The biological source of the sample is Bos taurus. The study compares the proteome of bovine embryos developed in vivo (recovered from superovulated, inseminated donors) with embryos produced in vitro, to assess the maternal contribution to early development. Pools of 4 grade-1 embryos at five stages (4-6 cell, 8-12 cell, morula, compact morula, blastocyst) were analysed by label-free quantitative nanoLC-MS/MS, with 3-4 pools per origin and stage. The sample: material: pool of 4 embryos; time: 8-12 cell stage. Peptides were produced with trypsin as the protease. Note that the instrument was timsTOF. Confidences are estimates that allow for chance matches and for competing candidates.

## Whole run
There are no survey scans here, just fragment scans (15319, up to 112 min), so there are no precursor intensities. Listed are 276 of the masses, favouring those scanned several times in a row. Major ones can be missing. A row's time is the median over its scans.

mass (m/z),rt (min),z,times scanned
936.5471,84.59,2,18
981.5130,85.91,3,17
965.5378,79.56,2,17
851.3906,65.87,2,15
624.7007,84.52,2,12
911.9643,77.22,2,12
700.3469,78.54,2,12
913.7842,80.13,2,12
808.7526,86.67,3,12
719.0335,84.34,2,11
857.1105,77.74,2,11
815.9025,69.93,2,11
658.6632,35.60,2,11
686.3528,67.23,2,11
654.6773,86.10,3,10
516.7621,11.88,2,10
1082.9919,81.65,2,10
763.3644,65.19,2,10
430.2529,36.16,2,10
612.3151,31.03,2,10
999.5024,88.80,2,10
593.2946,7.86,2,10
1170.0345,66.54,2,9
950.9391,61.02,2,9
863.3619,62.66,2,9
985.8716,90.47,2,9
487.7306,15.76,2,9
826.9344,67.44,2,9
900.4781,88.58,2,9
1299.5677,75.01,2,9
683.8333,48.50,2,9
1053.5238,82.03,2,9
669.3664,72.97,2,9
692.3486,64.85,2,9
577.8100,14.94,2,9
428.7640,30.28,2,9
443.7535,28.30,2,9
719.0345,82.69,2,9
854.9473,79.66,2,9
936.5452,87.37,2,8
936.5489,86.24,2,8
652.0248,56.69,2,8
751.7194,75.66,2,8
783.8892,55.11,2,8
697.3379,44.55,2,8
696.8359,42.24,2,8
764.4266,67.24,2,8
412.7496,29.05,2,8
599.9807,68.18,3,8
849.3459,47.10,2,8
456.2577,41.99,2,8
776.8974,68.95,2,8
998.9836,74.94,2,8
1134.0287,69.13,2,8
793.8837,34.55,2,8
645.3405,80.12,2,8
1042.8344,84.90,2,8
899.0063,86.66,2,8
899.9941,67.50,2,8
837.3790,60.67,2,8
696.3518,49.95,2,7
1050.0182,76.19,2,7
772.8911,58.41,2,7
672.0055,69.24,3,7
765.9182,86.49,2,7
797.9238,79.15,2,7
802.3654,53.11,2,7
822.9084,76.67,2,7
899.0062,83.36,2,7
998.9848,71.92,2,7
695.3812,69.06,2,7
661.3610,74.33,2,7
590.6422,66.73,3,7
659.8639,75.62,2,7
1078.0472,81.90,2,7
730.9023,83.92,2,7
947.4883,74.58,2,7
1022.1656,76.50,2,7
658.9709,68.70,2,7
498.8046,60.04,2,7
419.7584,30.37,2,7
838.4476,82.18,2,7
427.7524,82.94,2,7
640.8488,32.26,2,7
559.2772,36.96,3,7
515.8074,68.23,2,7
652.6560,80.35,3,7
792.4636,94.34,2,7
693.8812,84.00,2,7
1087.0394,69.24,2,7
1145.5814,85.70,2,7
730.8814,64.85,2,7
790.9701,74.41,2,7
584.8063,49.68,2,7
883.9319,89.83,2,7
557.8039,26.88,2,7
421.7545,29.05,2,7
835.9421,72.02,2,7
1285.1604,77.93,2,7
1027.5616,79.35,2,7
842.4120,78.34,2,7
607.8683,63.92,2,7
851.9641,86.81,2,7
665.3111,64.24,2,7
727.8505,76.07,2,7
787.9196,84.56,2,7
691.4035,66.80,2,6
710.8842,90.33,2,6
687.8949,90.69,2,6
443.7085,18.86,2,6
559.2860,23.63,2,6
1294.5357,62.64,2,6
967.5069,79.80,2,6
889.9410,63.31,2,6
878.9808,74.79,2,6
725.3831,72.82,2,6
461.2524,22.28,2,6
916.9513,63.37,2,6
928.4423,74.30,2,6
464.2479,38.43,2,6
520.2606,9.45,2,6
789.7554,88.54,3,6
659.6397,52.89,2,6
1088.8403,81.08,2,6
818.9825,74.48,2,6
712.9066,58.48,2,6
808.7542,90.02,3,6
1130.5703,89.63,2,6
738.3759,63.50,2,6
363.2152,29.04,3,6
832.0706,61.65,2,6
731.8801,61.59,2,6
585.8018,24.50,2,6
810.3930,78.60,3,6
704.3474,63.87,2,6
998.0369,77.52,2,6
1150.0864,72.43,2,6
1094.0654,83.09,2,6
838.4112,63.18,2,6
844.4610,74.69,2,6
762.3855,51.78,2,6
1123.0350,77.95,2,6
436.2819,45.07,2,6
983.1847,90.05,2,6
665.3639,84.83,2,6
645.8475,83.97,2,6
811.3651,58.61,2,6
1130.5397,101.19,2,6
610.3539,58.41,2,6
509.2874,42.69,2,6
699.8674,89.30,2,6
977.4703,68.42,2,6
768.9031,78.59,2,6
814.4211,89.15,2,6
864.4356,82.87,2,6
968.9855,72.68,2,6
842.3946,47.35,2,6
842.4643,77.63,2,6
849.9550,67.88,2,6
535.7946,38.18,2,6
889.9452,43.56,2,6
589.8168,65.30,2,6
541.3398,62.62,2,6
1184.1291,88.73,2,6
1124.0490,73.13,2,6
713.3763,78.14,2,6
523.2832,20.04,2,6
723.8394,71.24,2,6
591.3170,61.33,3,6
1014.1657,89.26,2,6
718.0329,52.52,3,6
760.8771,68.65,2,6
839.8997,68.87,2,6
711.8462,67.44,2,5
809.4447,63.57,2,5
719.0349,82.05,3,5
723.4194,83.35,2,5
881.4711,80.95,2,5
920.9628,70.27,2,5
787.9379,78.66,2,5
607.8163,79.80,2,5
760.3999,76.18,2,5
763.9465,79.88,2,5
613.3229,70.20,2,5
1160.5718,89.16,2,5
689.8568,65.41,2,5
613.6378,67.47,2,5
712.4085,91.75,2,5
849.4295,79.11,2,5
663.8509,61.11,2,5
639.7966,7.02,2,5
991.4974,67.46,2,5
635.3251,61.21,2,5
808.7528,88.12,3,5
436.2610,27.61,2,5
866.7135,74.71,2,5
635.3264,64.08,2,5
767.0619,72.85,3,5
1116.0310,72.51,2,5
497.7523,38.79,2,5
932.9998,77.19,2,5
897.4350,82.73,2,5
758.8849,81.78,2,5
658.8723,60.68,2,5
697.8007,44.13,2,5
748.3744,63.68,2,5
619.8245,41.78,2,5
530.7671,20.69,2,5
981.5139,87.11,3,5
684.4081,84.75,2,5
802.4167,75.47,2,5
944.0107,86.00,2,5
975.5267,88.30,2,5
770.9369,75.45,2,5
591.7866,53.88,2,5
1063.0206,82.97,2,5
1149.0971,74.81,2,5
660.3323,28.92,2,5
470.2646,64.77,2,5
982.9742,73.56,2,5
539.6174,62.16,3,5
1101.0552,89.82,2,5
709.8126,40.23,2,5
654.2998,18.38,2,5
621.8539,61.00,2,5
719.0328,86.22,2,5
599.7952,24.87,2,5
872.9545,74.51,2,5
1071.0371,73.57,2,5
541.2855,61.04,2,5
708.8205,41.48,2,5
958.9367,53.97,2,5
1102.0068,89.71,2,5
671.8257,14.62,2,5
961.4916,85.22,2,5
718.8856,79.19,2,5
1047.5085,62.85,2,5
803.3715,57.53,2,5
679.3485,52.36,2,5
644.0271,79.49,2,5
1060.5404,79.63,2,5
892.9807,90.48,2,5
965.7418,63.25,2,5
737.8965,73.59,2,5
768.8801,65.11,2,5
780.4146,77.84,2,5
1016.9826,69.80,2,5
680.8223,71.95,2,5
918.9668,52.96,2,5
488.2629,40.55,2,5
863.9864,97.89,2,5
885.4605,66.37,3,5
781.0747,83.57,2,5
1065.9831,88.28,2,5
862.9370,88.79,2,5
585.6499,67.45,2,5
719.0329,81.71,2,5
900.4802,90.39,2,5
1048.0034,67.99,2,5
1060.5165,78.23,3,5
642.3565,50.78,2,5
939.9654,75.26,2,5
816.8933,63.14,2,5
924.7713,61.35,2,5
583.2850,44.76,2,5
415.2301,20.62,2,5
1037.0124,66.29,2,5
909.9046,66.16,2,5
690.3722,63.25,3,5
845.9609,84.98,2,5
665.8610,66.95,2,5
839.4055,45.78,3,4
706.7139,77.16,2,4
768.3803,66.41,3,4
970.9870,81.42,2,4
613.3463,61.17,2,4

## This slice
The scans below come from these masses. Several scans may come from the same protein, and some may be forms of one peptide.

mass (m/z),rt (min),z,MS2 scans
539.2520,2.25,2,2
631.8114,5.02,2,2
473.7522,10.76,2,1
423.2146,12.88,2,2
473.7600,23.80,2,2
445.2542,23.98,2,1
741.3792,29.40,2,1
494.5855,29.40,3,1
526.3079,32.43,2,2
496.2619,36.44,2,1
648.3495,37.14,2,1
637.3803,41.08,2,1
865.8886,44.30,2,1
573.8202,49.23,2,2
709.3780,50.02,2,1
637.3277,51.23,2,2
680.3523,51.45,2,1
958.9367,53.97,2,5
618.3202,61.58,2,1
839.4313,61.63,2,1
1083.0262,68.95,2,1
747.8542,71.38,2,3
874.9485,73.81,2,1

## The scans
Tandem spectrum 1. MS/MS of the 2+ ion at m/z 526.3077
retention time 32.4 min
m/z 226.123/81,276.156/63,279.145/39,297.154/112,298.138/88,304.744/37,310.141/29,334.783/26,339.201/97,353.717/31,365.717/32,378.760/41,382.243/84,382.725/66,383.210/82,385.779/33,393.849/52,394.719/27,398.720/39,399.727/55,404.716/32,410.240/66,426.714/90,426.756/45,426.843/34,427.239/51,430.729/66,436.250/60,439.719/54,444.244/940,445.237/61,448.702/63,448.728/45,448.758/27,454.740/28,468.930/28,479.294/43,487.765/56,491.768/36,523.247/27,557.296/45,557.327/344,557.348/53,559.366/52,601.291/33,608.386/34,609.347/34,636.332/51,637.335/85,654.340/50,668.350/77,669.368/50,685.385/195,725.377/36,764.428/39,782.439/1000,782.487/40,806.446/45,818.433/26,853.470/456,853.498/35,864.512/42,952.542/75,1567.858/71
Match: VVAPQIPAEK (99%)
Fragment assignments: 276.156 (y2); 297.154 (internal APQ); 298.138 (internal PAE); 339.201 (internal PQI); 383.210 (y7-NH3²⁺); 410.240 (internal APQI); 427.239 (y8²⁺); 444.244 (y4); 557.327 (y5); 636.332 (internal PQIPAE); 685.385 (y6); 764.428 (y7-H2O); 782.439 (y7); 853.470 (y8); 952.542 (y9)

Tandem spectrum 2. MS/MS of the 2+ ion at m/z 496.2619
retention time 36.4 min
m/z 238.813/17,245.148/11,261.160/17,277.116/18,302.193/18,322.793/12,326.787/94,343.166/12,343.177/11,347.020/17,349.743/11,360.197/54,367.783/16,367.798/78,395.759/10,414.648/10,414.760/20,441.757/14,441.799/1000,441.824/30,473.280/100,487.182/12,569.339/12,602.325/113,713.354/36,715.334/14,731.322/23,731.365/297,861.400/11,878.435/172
Match: IFEELGQR (99%)
Fragment assignments: 261.160 (b2); 343.177 (y3-NH3); 360.197 (y3); 473.280 (y4); 602.325 (y5); 713.354 (y6-H2O); 731.365 (y6); 861.400 (y7-NH3); 878.435 (y7)

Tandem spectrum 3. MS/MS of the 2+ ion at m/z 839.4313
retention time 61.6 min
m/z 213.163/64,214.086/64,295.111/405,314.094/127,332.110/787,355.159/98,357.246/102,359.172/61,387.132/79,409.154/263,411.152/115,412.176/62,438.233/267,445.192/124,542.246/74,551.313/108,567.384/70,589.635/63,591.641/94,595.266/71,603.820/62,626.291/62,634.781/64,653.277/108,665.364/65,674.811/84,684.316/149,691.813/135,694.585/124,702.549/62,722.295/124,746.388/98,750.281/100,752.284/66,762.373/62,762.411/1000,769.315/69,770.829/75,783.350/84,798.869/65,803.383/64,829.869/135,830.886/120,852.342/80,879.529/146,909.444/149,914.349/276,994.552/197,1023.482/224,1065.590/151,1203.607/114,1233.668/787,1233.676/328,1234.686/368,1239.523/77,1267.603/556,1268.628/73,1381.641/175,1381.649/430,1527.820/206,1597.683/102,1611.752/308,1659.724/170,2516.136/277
Match: ESDLPAADPNTPIPLK (99%)
Fragment assignments: 314.094 (b3-H2O); 332.110 (b3); 355.159 (internal PAAD); 357.246 (y3); 445.192 (b4); 542.246 (b5); 567.384 (y5); 595.266 (b6-H2O); 665.364 (y13-NH3²⁺); 684.316 (b7); 879.529 (y8); 994.552 (y9); 1065.590 (y10); 1233.676 (y12); 1234.686 (y12 isotope)
Probable second peptide in the scan: FM[Oxidation]NPFNM[Oxidation]PNLYQK, charge 2, m/z 838.38; its peaks: 295.111 (b2); 409.154 (b3); 438.233 (y3); 551.313 (y4); 653.277 (b5); 762.411 (y6); 909.444 (y7); 914.349 (b7); 1023.482 (y8); 1267.603 (y10); 1381.649 (y11)

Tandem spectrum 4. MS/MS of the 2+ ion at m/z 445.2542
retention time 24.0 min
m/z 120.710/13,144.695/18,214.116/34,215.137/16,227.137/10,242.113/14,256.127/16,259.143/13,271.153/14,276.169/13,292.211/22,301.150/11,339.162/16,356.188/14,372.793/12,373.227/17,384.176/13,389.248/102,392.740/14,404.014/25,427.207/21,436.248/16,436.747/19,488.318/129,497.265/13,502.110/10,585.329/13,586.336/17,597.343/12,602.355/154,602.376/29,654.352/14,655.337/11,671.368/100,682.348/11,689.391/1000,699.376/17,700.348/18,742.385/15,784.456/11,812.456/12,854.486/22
Match: SLSNVITR (99%)
Fragment assignments: 214.116 (internal NV); 215.137 (internal IT); 259.143 (y2-NH3); 276.169 (y2); 301.150 (internal SNV); 389.248 (y3); 392.740 (y7-H2O²⁺); 436.248 (parent-H2O²⁺); 436.747 (parent-NH3²⁺); 488.318 (y4); 585.329 (y5-NH3); 602.355 (y5); 689.391 (y6); 784.456 (y7-H2O)

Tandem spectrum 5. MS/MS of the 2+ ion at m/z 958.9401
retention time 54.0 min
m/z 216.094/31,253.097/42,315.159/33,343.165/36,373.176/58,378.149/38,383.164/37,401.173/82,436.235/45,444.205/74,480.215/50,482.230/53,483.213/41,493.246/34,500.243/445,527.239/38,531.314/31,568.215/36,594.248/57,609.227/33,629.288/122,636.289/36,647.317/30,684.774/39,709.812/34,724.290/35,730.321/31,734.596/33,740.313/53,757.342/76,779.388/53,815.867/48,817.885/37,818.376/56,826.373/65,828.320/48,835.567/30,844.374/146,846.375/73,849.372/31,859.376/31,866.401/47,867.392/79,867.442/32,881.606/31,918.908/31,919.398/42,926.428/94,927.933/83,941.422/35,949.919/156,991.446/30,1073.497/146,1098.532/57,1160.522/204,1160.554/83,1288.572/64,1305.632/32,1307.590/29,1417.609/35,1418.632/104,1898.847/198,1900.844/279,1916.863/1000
Match: NATNVEQSFM[Oxidation]TM[Oxidation]AAEIK (99%)
Fragment assignments: 383.164 (b4-H2O); 401.173 (b4); 444.205 (internal TNVE); 482.230 (b5-H2O); 483.213 (b5-NH3); 500.243 (b5); 531.314 (y5); 629.288 (b6); 636.289 (y11-NH3²⁺); 740.313 (b7-NH3); 757.342 (b7); 779.388 (y7); 815.867 (y14²⁺); 826.373 (b8-H2O); 844.374 (b8); 866.401 (y15²⁺); 926.428 (y8); 949.919 (parent-H2O²⁺); 991.446 (b9); 1073.497 (y9); 1160.522 (y10); 1288.572 (y11); 1417.609 (y12); 1916.863 (parent)

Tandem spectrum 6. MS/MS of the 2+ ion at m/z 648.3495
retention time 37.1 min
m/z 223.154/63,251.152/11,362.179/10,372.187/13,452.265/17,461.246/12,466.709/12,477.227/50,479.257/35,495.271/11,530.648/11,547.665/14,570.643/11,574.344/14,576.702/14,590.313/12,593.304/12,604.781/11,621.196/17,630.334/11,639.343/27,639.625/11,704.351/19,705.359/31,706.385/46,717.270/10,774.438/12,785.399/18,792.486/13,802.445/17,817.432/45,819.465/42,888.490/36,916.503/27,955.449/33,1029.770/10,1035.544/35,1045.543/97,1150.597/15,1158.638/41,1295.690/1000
Match: HLEVLNLSENK (99%)
Fragment assignments: 223.154 (a2); 251.152 (b2); 362.179 (b3-H2O); 372.187 (y3-H2O); 461.246 (b4-H2O); 477.227 (y4); 479.257 (b4); 590.313 (y5); 639.343 (parent-H2O²⁺); 704.351 (y6); 706.385 (b6); 802.445 (b7-NH3); 817.432 (y7); 819.465 (b7); 888.490 (b8-H2O); 916.503 (y8); 1035.544 (b9); 1045.543 (y9); 1158.638 (y10); 1295.690 (parent)

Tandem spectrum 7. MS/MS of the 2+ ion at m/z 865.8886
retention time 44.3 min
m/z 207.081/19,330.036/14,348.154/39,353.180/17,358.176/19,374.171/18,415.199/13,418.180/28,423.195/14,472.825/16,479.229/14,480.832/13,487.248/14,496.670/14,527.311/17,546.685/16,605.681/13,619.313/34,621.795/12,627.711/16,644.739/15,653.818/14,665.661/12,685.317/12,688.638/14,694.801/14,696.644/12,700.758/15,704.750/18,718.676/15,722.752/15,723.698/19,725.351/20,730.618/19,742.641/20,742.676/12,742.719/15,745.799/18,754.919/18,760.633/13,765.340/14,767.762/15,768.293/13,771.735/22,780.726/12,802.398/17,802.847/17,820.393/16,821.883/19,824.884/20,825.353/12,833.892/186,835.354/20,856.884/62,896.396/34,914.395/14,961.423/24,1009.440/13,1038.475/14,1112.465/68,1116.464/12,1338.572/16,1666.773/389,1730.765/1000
Match: M[Oxidation]SLSALSEMARDEM[Oxidation]K (75%); else M[Oxidation]SLSALSEM[Oxidation]ARDEMK (10%)
Same sequence; the site is what is uncertain.
Fragment assignments under the best match: 207.081 (a2); 348.154 (b3); 423.195 (y3); 619.313 (b6); 833.892 (parent-CH4SO²⁺); 856.884 (parent-H2O²⁺); 896.396 (y7); 1112.465 (y9); 1730.765 (parent)

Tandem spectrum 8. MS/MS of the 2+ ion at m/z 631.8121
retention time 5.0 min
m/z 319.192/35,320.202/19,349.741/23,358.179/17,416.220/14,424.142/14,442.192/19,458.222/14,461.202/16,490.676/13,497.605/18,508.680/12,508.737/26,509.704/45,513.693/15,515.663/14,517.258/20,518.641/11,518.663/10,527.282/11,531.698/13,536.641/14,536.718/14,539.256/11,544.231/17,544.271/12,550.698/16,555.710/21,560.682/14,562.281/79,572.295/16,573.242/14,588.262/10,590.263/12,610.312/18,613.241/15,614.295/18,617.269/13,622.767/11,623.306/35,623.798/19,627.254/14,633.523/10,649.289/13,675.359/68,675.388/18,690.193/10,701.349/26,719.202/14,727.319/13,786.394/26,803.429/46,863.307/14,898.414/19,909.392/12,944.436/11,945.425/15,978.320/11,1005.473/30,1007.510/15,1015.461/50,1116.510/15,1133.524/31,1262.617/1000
Match: KESDQLGADATK (99%)
Fragment assignments: 319.192 (y3); 416.220 (y4-H2O); 442.192 (b4-H2O); 544.271 (y6-H2O); 562.281 (y6); 588.262 (b5); 623.306 (parent-NH3²⁺); 675.359 (y7); 701.349 (b6); 786.394 (y8-NH3); 803.429 (y8); 944.436 (b9); 1005.473 (y10); 1015.461 (b10); 1116.510 (b11); 1262.617 (parent)

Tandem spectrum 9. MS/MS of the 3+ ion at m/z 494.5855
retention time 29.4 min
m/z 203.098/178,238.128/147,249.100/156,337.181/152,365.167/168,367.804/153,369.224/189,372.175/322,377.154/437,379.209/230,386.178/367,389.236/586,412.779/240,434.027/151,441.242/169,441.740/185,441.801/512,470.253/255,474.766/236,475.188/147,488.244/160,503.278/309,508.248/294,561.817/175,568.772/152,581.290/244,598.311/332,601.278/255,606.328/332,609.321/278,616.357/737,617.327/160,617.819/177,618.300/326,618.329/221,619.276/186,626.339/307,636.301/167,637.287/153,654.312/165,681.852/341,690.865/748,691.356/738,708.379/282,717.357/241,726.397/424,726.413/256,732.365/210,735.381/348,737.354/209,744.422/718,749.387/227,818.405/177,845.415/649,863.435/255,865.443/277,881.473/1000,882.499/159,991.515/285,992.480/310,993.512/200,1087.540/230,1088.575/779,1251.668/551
Match: TEELQHQLNLEK (90%)
Fragment assignments: 203.098 (a2); 372.175 (internal EEL); 389.236 (y3); 441.242 (y7²⁺); 441.740 (y7²⁺ isotope); 503.278 (y4); 508.248 (internal ELQH); 561.817 (y9²⁺); 601.278 (b5); 616.357 (y5); 617.327 (y10-H2O²⁺); 617.819 (y10-NH3²⁺); 626.339 (y10²⁺); 681.852 (y11-H2O²⁺); 690.865 (y11²⁺); 726.413 (y6-H2O); 744.422 (y6); 881.473 (y7); 991.515 (y8-H2O); 1251.668 (y10)

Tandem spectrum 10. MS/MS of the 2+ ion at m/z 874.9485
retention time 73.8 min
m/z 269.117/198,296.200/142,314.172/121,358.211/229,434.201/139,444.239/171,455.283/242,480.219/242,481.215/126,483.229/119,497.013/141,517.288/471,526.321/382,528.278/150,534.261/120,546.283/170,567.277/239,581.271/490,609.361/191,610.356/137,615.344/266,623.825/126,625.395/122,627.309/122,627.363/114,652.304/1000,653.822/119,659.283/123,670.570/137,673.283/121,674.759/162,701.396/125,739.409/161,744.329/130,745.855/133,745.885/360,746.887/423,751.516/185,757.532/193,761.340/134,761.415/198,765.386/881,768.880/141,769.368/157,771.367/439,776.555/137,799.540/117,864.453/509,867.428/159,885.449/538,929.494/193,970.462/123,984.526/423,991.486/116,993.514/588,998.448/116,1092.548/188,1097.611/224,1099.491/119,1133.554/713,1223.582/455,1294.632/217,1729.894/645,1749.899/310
Match: VILEATEEVLATTM[Oxidation]GR (90%)
Fragment assignments: 455.283 (b4); 480.219 (y4); 526.321 (b5); 581.271 (y5); 609.361 (b6-H2O); 627.363 (b6); 652.304 (y6); 765.386 (y7); 768.880 (y14²⁺); 864.453 (y8); 867.428 (b8-H2O); 885.449 (b8); 929.494 (y9-CH4SO); 984.526 (b9); 1097.611 (b10); 1223.582 (y11); 1294.632 (y12)

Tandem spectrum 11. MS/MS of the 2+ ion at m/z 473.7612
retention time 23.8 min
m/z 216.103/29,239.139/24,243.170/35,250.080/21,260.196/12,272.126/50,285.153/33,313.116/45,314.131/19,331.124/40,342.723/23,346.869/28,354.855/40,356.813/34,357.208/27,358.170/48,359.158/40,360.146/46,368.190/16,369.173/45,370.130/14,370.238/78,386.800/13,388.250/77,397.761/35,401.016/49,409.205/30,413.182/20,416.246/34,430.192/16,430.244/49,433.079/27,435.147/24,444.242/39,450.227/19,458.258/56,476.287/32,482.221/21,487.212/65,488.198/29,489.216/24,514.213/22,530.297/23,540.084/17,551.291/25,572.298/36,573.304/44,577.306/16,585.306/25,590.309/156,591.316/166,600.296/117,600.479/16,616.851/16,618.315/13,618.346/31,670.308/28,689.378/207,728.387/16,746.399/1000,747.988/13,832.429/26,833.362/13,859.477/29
Match: SLGVDSQIK (99%)
Fragment assignments: 243.170 (y2-NH3); 260.196 (y2); 331.124 (internal DSQ); 357.208 (b4); 388.250 (y3); 430.192 (internal VDSQ); 430.244 (y8²⁺); 458.258 (y4-NH3); 572.298 (y5-H2O); 590.309 (y5); 670.308 (b7-NH3); 689.378 (y6); 728.387 (y7-H2O); 746.399 (y7); 859.477 (y8)

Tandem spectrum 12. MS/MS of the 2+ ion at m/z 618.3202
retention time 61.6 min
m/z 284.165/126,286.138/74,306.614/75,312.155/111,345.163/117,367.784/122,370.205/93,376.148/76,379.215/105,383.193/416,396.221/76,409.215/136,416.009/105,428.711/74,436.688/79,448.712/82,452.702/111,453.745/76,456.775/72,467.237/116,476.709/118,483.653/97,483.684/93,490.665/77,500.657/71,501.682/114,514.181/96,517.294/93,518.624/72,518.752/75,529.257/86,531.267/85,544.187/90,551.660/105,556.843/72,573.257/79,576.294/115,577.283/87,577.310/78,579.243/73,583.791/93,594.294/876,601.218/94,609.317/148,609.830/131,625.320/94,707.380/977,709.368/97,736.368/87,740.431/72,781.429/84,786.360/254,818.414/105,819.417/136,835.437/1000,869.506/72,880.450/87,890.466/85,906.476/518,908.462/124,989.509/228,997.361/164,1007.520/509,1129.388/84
Match: DLTAQIQSFGR (99%)
Fragment assignments: 312.155 (b3-H2O); 370.205 (internal QIQ); 383.193 (b4-H2O); 409.215 (y7-H2O²⁺); 453.745 (y8²⁺); 529.257 (b5); 576.294 (y5-H2O); 594.294 (y5); 609.317 (parent-H2O²⁺); 625.320 (b6-NH3); 707.380 (y6); 818.414 (y7-NH3); 835.437 (y7); 906.476 (y8); 989.509 (y9-H2O); 1007.520 (y9)

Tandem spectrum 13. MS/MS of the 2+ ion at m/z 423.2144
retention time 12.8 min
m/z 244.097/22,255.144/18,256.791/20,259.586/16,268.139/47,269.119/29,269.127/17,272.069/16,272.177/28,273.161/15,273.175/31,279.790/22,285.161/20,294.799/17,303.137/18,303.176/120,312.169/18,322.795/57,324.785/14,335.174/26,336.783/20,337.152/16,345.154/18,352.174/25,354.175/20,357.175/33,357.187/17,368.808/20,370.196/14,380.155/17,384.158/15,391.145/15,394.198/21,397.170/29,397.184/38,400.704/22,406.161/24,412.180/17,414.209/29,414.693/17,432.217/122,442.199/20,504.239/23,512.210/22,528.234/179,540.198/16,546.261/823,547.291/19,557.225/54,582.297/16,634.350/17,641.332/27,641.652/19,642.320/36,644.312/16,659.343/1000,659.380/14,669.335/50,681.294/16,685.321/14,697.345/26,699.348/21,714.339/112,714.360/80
Match: WGLGAGER (65%)
Fragment assignments: 357.187 (b3); 414.209 (b4); 432.217 (y4); 641.332 (y7-H2O); 642.320 (y7-NH3); 659.343 (y7)

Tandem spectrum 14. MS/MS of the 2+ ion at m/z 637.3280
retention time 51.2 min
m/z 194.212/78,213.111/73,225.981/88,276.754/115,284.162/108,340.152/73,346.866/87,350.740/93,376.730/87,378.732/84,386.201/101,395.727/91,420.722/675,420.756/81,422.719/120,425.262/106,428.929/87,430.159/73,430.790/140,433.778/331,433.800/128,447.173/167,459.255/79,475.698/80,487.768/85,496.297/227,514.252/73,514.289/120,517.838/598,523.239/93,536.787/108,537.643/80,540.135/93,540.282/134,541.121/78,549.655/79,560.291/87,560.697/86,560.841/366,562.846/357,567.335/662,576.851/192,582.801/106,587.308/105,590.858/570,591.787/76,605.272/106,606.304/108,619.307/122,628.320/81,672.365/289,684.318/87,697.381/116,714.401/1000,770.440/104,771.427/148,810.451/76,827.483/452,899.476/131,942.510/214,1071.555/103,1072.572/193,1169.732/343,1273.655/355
Match: TTEDLFAAIHR (99%)
Fragment assignments: 425.262 (y3); 447.173 (b4); 496.297 (y4); 567.335 (y5); 628.320 (parent-H2O²⁺); 697.381 (y6-NH3); 714.401 (y6); 810.451 (y7-NH3); 827.483 (y7); 942.510 (y8); 1071.555 (y9); 1273.655 (parent)

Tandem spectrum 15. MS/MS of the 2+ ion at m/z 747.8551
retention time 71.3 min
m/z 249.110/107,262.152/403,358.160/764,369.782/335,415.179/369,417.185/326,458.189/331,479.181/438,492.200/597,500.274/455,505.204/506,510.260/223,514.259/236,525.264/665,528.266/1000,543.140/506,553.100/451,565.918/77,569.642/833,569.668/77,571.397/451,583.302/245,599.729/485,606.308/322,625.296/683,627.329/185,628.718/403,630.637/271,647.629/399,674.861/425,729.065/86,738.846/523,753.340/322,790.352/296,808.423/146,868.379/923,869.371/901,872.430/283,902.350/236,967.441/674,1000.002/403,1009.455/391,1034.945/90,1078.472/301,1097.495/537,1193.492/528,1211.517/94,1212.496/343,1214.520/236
Match: GLIDEVDQDFTSR (99%)
Fragment assignments: 262.152 (y2); 358.160 (internal IDE); 458.189 (internal VDQD); 500.274 (a5); 510.260 (y4); 528.266 (b5); 625.296 (y5); 627.329 (b6); 738.846 (parent-H2O²⁺); 753.340 (y6); 868.379 (y7); 967.441 (y8); 1078.472 (y9-H2O); 1193.492 (y10-H2O); 1211.517 (y10)

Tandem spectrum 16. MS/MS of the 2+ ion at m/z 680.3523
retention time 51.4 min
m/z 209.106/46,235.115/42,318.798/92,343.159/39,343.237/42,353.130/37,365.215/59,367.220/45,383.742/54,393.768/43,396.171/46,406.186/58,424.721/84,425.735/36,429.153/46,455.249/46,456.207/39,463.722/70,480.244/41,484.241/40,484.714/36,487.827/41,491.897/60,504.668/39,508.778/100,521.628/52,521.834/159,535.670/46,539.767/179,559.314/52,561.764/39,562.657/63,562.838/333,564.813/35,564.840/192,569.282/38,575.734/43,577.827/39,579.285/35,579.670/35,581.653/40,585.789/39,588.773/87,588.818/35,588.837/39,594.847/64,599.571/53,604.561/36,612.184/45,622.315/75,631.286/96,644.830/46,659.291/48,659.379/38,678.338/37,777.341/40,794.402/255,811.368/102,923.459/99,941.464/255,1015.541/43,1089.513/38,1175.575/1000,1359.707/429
Match: AIPHFTAAADAFK (99%)
Fragment assignments: 365.215 (y3); 480.244 (y4); 539.767 (y10²⁺); 579.285 (y11-H2O²⁺); 622.315 (y6); 644.830 (y12²⁺); 794.402 (y8); 923.459 (y9-H2O); 941.464 (y9); 1175.575 (y11)

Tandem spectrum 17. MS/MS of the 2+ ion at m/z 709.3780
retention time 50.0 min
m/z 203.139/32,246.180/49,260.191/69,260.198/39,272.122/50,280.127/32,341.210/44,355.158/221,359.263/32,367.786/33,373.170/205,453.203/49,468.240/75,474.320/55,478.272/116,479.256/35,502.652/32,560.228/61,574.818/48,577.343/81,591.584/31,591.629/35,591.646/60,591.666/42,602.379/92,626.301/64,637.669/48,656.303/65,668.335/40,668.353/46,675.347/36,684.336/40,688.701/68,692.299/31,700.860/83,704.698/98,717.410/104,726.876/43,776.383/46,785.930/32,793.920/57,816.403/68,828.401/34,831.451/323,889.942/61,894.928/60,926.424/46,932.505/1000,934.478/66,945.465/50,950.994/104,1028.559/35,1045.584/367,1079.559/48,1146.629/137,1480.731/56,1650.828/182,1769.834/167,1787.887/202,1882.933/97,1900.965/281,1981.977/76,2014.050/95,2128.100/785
Match: GDVTITNDGATILK (99%)
Fragment assignments: 260.198 (y2); 272.122 (b3); 355.158 (b4-H2O); 373.170 (b4); 468.240 (b5-H2O); 474.320 (y4); 602.379 (y6); 700.860 (parent-NH3²⁺); 717.410 (y7); 831.451 (y8); 926.424 (b10-H2O); 932.505 (y9); 1028.559 (y10-NH3); 1045.584 (y10); 1146.629 (y11)

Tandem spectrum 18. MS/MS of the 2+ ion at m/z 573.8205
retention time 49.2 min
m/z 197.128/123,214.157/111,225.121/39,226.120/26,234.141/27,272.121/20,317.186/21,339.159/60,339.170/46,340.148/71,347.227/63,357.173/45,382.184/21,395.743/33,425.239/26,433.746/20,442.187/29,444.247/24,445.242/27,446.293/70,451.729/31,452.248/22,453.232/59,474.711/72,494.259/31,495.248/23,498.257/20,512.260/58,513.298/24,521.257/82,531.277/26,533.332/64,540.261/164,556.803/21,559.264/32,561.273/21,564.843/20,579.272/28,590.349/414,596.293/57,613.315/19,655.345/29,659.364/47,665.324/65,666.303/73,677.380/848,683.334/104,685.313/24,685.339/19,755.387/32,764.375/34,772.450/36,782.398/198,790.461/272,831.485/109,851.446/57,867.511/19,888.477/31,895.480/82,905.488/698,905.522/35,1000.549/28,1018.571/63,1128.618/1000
Match: QLDLSGSVLSK (99%)
Fragment assignments: 214.157 (a2); 225.121 (b2-NH3); 234.141 (y2); 339.170 (b3-H2O); 340.148 (b3-NH3); 347.227 (y3); 357.173 (b3); 395.743 (y8²⁺); 444.247 (y9-H2O²⁺); 446.293 (y4); 452.248 (b4-H2O); 453.232 (b4-NH3); 533.332 (y5); 540.261 (b5-NH3); 590.349 (y6); 596.293 (b6-H2O); 659.364 (y7-H2O); 677.380 (y7); 683.334 (b7-H2O); 772.450 (y8-H2O); 782.398 (b8-H2O); 790.461 (y8); 888.477 (y9-NH3); 895.480 (b9-H2O); 905.488 (y9); 1000.549 (y10-H2O); 1018.571 (y10)

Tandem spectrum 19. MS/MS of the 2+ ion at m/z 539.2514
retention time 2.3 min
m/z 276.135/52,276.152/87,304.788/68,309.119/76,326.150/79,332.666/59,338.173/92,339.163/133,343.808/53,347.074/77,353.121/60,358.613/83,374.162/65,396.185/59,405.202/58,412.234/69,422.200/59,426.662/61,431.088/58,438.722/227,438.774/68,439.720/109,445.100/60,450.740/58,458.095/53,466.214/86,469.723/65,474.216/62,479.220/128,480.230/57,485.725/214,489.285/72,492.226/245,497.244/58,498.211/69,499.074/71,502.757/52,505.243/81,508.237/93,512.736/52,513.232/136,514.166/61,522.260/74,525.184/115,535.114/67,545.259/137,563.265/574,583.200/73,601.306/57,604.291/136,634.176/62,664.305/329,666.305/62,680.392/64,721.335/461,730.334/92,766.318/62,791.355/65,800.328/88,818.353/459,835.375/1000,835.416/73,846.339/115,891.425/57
Match: ELNGTASEEK (99%)
Fragment assignments: 276.152 (y2); 332.666 (y6²⁺); 339.163 (b3-H2O); 396.185 (b4-H2O); 405.202 (y3); 466.214 (y9-NH3²⁺); 474.216 (y4-H2O); 492.226 (y4); 497.244 (b5-H2O); 498.211 (b5-NH3); 545.259 (y5-H2O); 563.265 (y5); 664.305 (y6); 721.335 (y7); 818.353 (y8-NH3); 835.375 (y8)

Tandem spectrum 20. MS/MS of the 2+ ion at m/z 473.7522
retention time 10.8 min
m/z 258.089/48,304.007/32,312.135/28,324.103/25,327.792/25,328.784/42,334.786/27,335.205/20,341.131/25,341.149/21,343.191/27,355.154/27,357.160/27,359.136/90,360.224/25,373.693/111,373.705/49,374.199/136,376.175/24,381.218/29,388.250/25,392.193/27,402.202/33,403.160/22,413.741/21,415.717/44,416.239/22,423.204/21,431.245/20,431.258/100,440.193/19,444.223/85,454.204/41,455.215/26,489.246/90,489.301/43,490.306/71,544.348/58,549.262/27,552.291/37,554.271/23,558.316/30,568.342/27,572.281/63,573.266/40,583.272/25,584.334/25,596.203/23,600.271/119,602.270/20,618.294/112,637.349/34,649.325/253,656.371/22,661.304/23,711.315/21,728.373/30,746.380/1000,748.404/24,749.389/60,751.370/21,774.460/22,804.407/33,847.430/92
Match: VTPC[Carbamidomethyl]TLQK (99%)
Fragment assignments: 258.089 (internal PC[Carbamidomethyl]); 359.136 (internal TPC[Carbamidomethyl]); 373.693 (y6²⁺); 388.250 (y3); 440.193 (b4-H2O); 489.301 (y4); 649.325 (y5); 728.373 (y6-H2O); 746.380 (y6); 847.430 (y7)

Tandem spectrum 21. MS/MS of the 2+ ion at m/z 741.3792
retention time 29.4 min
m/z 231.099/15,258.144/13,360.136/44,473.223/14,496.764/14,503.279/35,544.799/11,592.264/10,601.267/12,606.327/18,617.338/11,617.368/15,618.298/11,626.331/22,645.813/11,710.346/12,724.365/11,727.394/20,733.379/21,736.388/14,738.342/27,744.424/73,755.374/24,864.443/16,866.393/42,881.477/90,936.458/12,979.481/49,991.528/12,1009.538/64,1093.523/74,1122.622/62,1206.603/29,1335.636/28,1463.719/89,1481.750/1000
Same neutral mass as scan 9, in a different charge state and at about the same time. The peaks in common include that scan's y4, y6, y7 and y10²⁺.
Match: TEELQHQLNLEK (99%)
Fragment assignments: 231.099 (b2); 258.144 (y2-H2O); 360.136 (b3); 473.223 (b4); 496.764 (y8-NH3²⁺); 503.279 (y4); 617.338 (y10-H2O²⁺); 626.331 (y10²⁺); 710.346 (a6); 727.394 (y6-NH3); 738.342 (b6); 744.424 (y6); 864.443 (y7-NH3); 866.393 (b7); 881.477 (y7); 979.481 (b8); 991.528 (y8-H2O); 1009.538 (y8); 1093.523 (b9); 1122.622 (y9); 1206.603 (b10); 1335.636 (b11); 1481.750 (parent)

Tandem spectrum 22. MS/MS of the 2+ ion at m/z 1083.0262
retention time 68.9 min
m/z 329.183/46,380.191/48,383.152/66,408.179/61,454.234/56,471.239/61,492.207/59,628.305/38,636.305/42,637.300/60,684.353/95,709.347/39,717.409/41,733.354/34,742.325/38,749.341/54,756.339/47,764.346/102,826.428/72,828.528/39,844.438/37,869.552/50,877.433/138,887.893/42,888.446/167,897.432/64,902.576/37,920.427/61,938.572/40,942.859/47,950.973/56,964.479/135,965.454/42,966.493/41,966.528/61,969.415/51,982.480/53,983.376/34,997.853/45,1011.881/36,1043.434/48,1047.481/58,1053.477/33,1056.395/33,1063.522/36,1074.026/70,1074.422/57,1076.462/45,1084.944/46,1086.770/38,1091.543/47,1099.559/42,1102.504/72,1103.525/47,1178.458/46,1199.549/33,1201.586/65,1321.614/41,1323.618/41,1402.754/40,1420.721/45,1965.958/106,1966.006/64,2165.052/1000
Match: VTQLDSTVEEVSLQDINM[Oxidation]K (90%)
Fragment assignments: 329.183 (b3); 636.305 (y5); 764.346 (y6); 826.428 (b8-H2O); 844.438 (b8); 877.433 (y7); 964.479 (y8); 1074.026 (parent-H2O²⁺); 1201.586 (b11); 1321.614 (y11); 1420.721 (y12); 2165.052 (parent)

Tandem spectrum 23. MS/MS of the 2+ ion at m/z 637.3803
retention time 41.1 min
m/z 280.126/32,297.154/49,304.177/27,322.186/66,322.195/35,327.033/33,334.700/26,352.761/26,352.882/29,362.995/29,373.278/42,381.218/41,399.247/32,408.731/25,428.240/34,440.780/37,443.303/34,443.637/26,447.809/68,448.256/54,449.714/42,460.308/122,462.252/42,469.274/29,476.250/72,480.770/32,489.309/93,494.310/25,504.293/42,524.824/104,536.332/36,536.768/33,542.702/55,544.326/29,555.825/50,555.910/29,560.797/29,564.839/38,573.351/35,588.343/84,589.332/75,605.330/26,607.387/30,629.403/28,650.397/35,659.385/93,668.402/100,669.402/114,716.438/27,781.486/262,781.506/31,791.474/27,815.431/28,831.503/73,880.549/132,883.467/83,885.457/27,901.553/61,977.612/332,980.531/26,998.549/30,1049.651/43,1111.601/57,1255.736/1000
Match: QPAPVLAHSLLK (99%)
Fragment assignments: 280.126 (b3-NH3); 297.154 (b3); 322.186 (internal LAH); 373.278 (y3); 440.780 (y8²⁺); 460.308 (y4); 476.250 (b5-NH3); 489.309 (y9²⁺); 524.824 (y10²⁺); 564.839 (y11-NH3²⁺); 573.351 (y11²⁺); 588.343 (b6-H2O); 589.332 (b6-NH3); 650.397 (y6-H2O); 659.385 (b7-H2O); 668.402 (y6); 781.486 (y7); 880.549 (y8); 883.467 (b9-H2O); 977.612 (y9)

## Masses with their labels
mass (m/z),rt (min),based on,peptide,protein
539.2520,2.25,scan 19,ELNGTASEEK,PLAA
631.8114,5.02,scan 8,KESDQLGADATK,EPB41L2
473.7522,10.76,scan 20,VTPC[Carbamidomethyl]TLQK,NLRP5
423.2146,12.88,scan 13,WGLGAGER (uncertain),"ACOT13, if the peptide is right"
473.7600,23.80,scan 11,SLGVDSQIK,PLAA
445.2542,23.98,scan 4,SLSNVITR,NLRP5
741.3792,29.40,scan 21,TEELQHQLNLEK,WEE2
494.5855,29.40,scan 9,TEELQHQLNLEK,WEE2
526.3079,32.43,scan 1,VVAPQIPAEK,EPB41L2
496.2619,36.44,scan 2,IFEELGQR,HSPH1
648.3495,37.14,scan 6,HLEVLNLSENK,TBCE
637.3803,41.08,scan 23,QPAPVLAHSLLK,NLRP5
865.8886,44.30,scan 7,M[Oxidation]SLSALSEMARDEM[Oxidation]K (site uncertain),NLRP5
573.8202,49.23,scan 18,QLDLSGSVLSK,NLRP5
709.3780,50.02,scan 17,GDVTITNDGATILK,TCP1 (or a close relative)
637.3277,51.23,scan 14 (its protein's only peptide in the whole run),TTEDLFAAIHR,NHSL1 (rests on one peptide)
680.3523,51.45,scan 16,AIPHFTAAADAFK,PDIA5
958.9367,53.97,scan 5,NATNVEQSFM[Oxidation]TM[Oxidation]AAEIK,RAB1A
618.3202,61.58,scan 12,DLTAQIQSFGR,GOLGB1
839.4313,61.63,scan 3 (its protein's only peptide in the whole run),ESDLPAADPNTPIPLK,EDRF1 (rests on one peptide)
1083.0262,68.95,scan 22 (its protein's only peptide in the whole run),VTQLDSTVEEVSLQDINM[Oxidation]K,WASF3 (rests on one peptide)
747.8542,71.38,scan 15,GLIDEVDQDFTSR,FGA
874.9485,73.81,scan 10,VILEATEEVLATTM[Oxidation]GR,AKAP1

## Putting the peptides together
- Scans 1 and 8: 2 peptides of Protein 4.1 (EPB41L2, A0A3Q1LWK1). These scans cover residues 13-24 and 860-869 of its 1046 residues.
- Scans 4, 7, 18, 20 and 23: 5 peptides of NACHT, LRR and PYD domains-containing protein 5 (NLRP5, Q647I9). These scans cover residues 82-96, 286-297, 684-694, 819-826 and 955-962 of its 1098 residues.
- Scans 11 and 19: 2 peptides of Phospholipase A-2-activating protein (PLAA, A7Z055). These scans cover residues 558-567 and 766-774 of its 796 residues.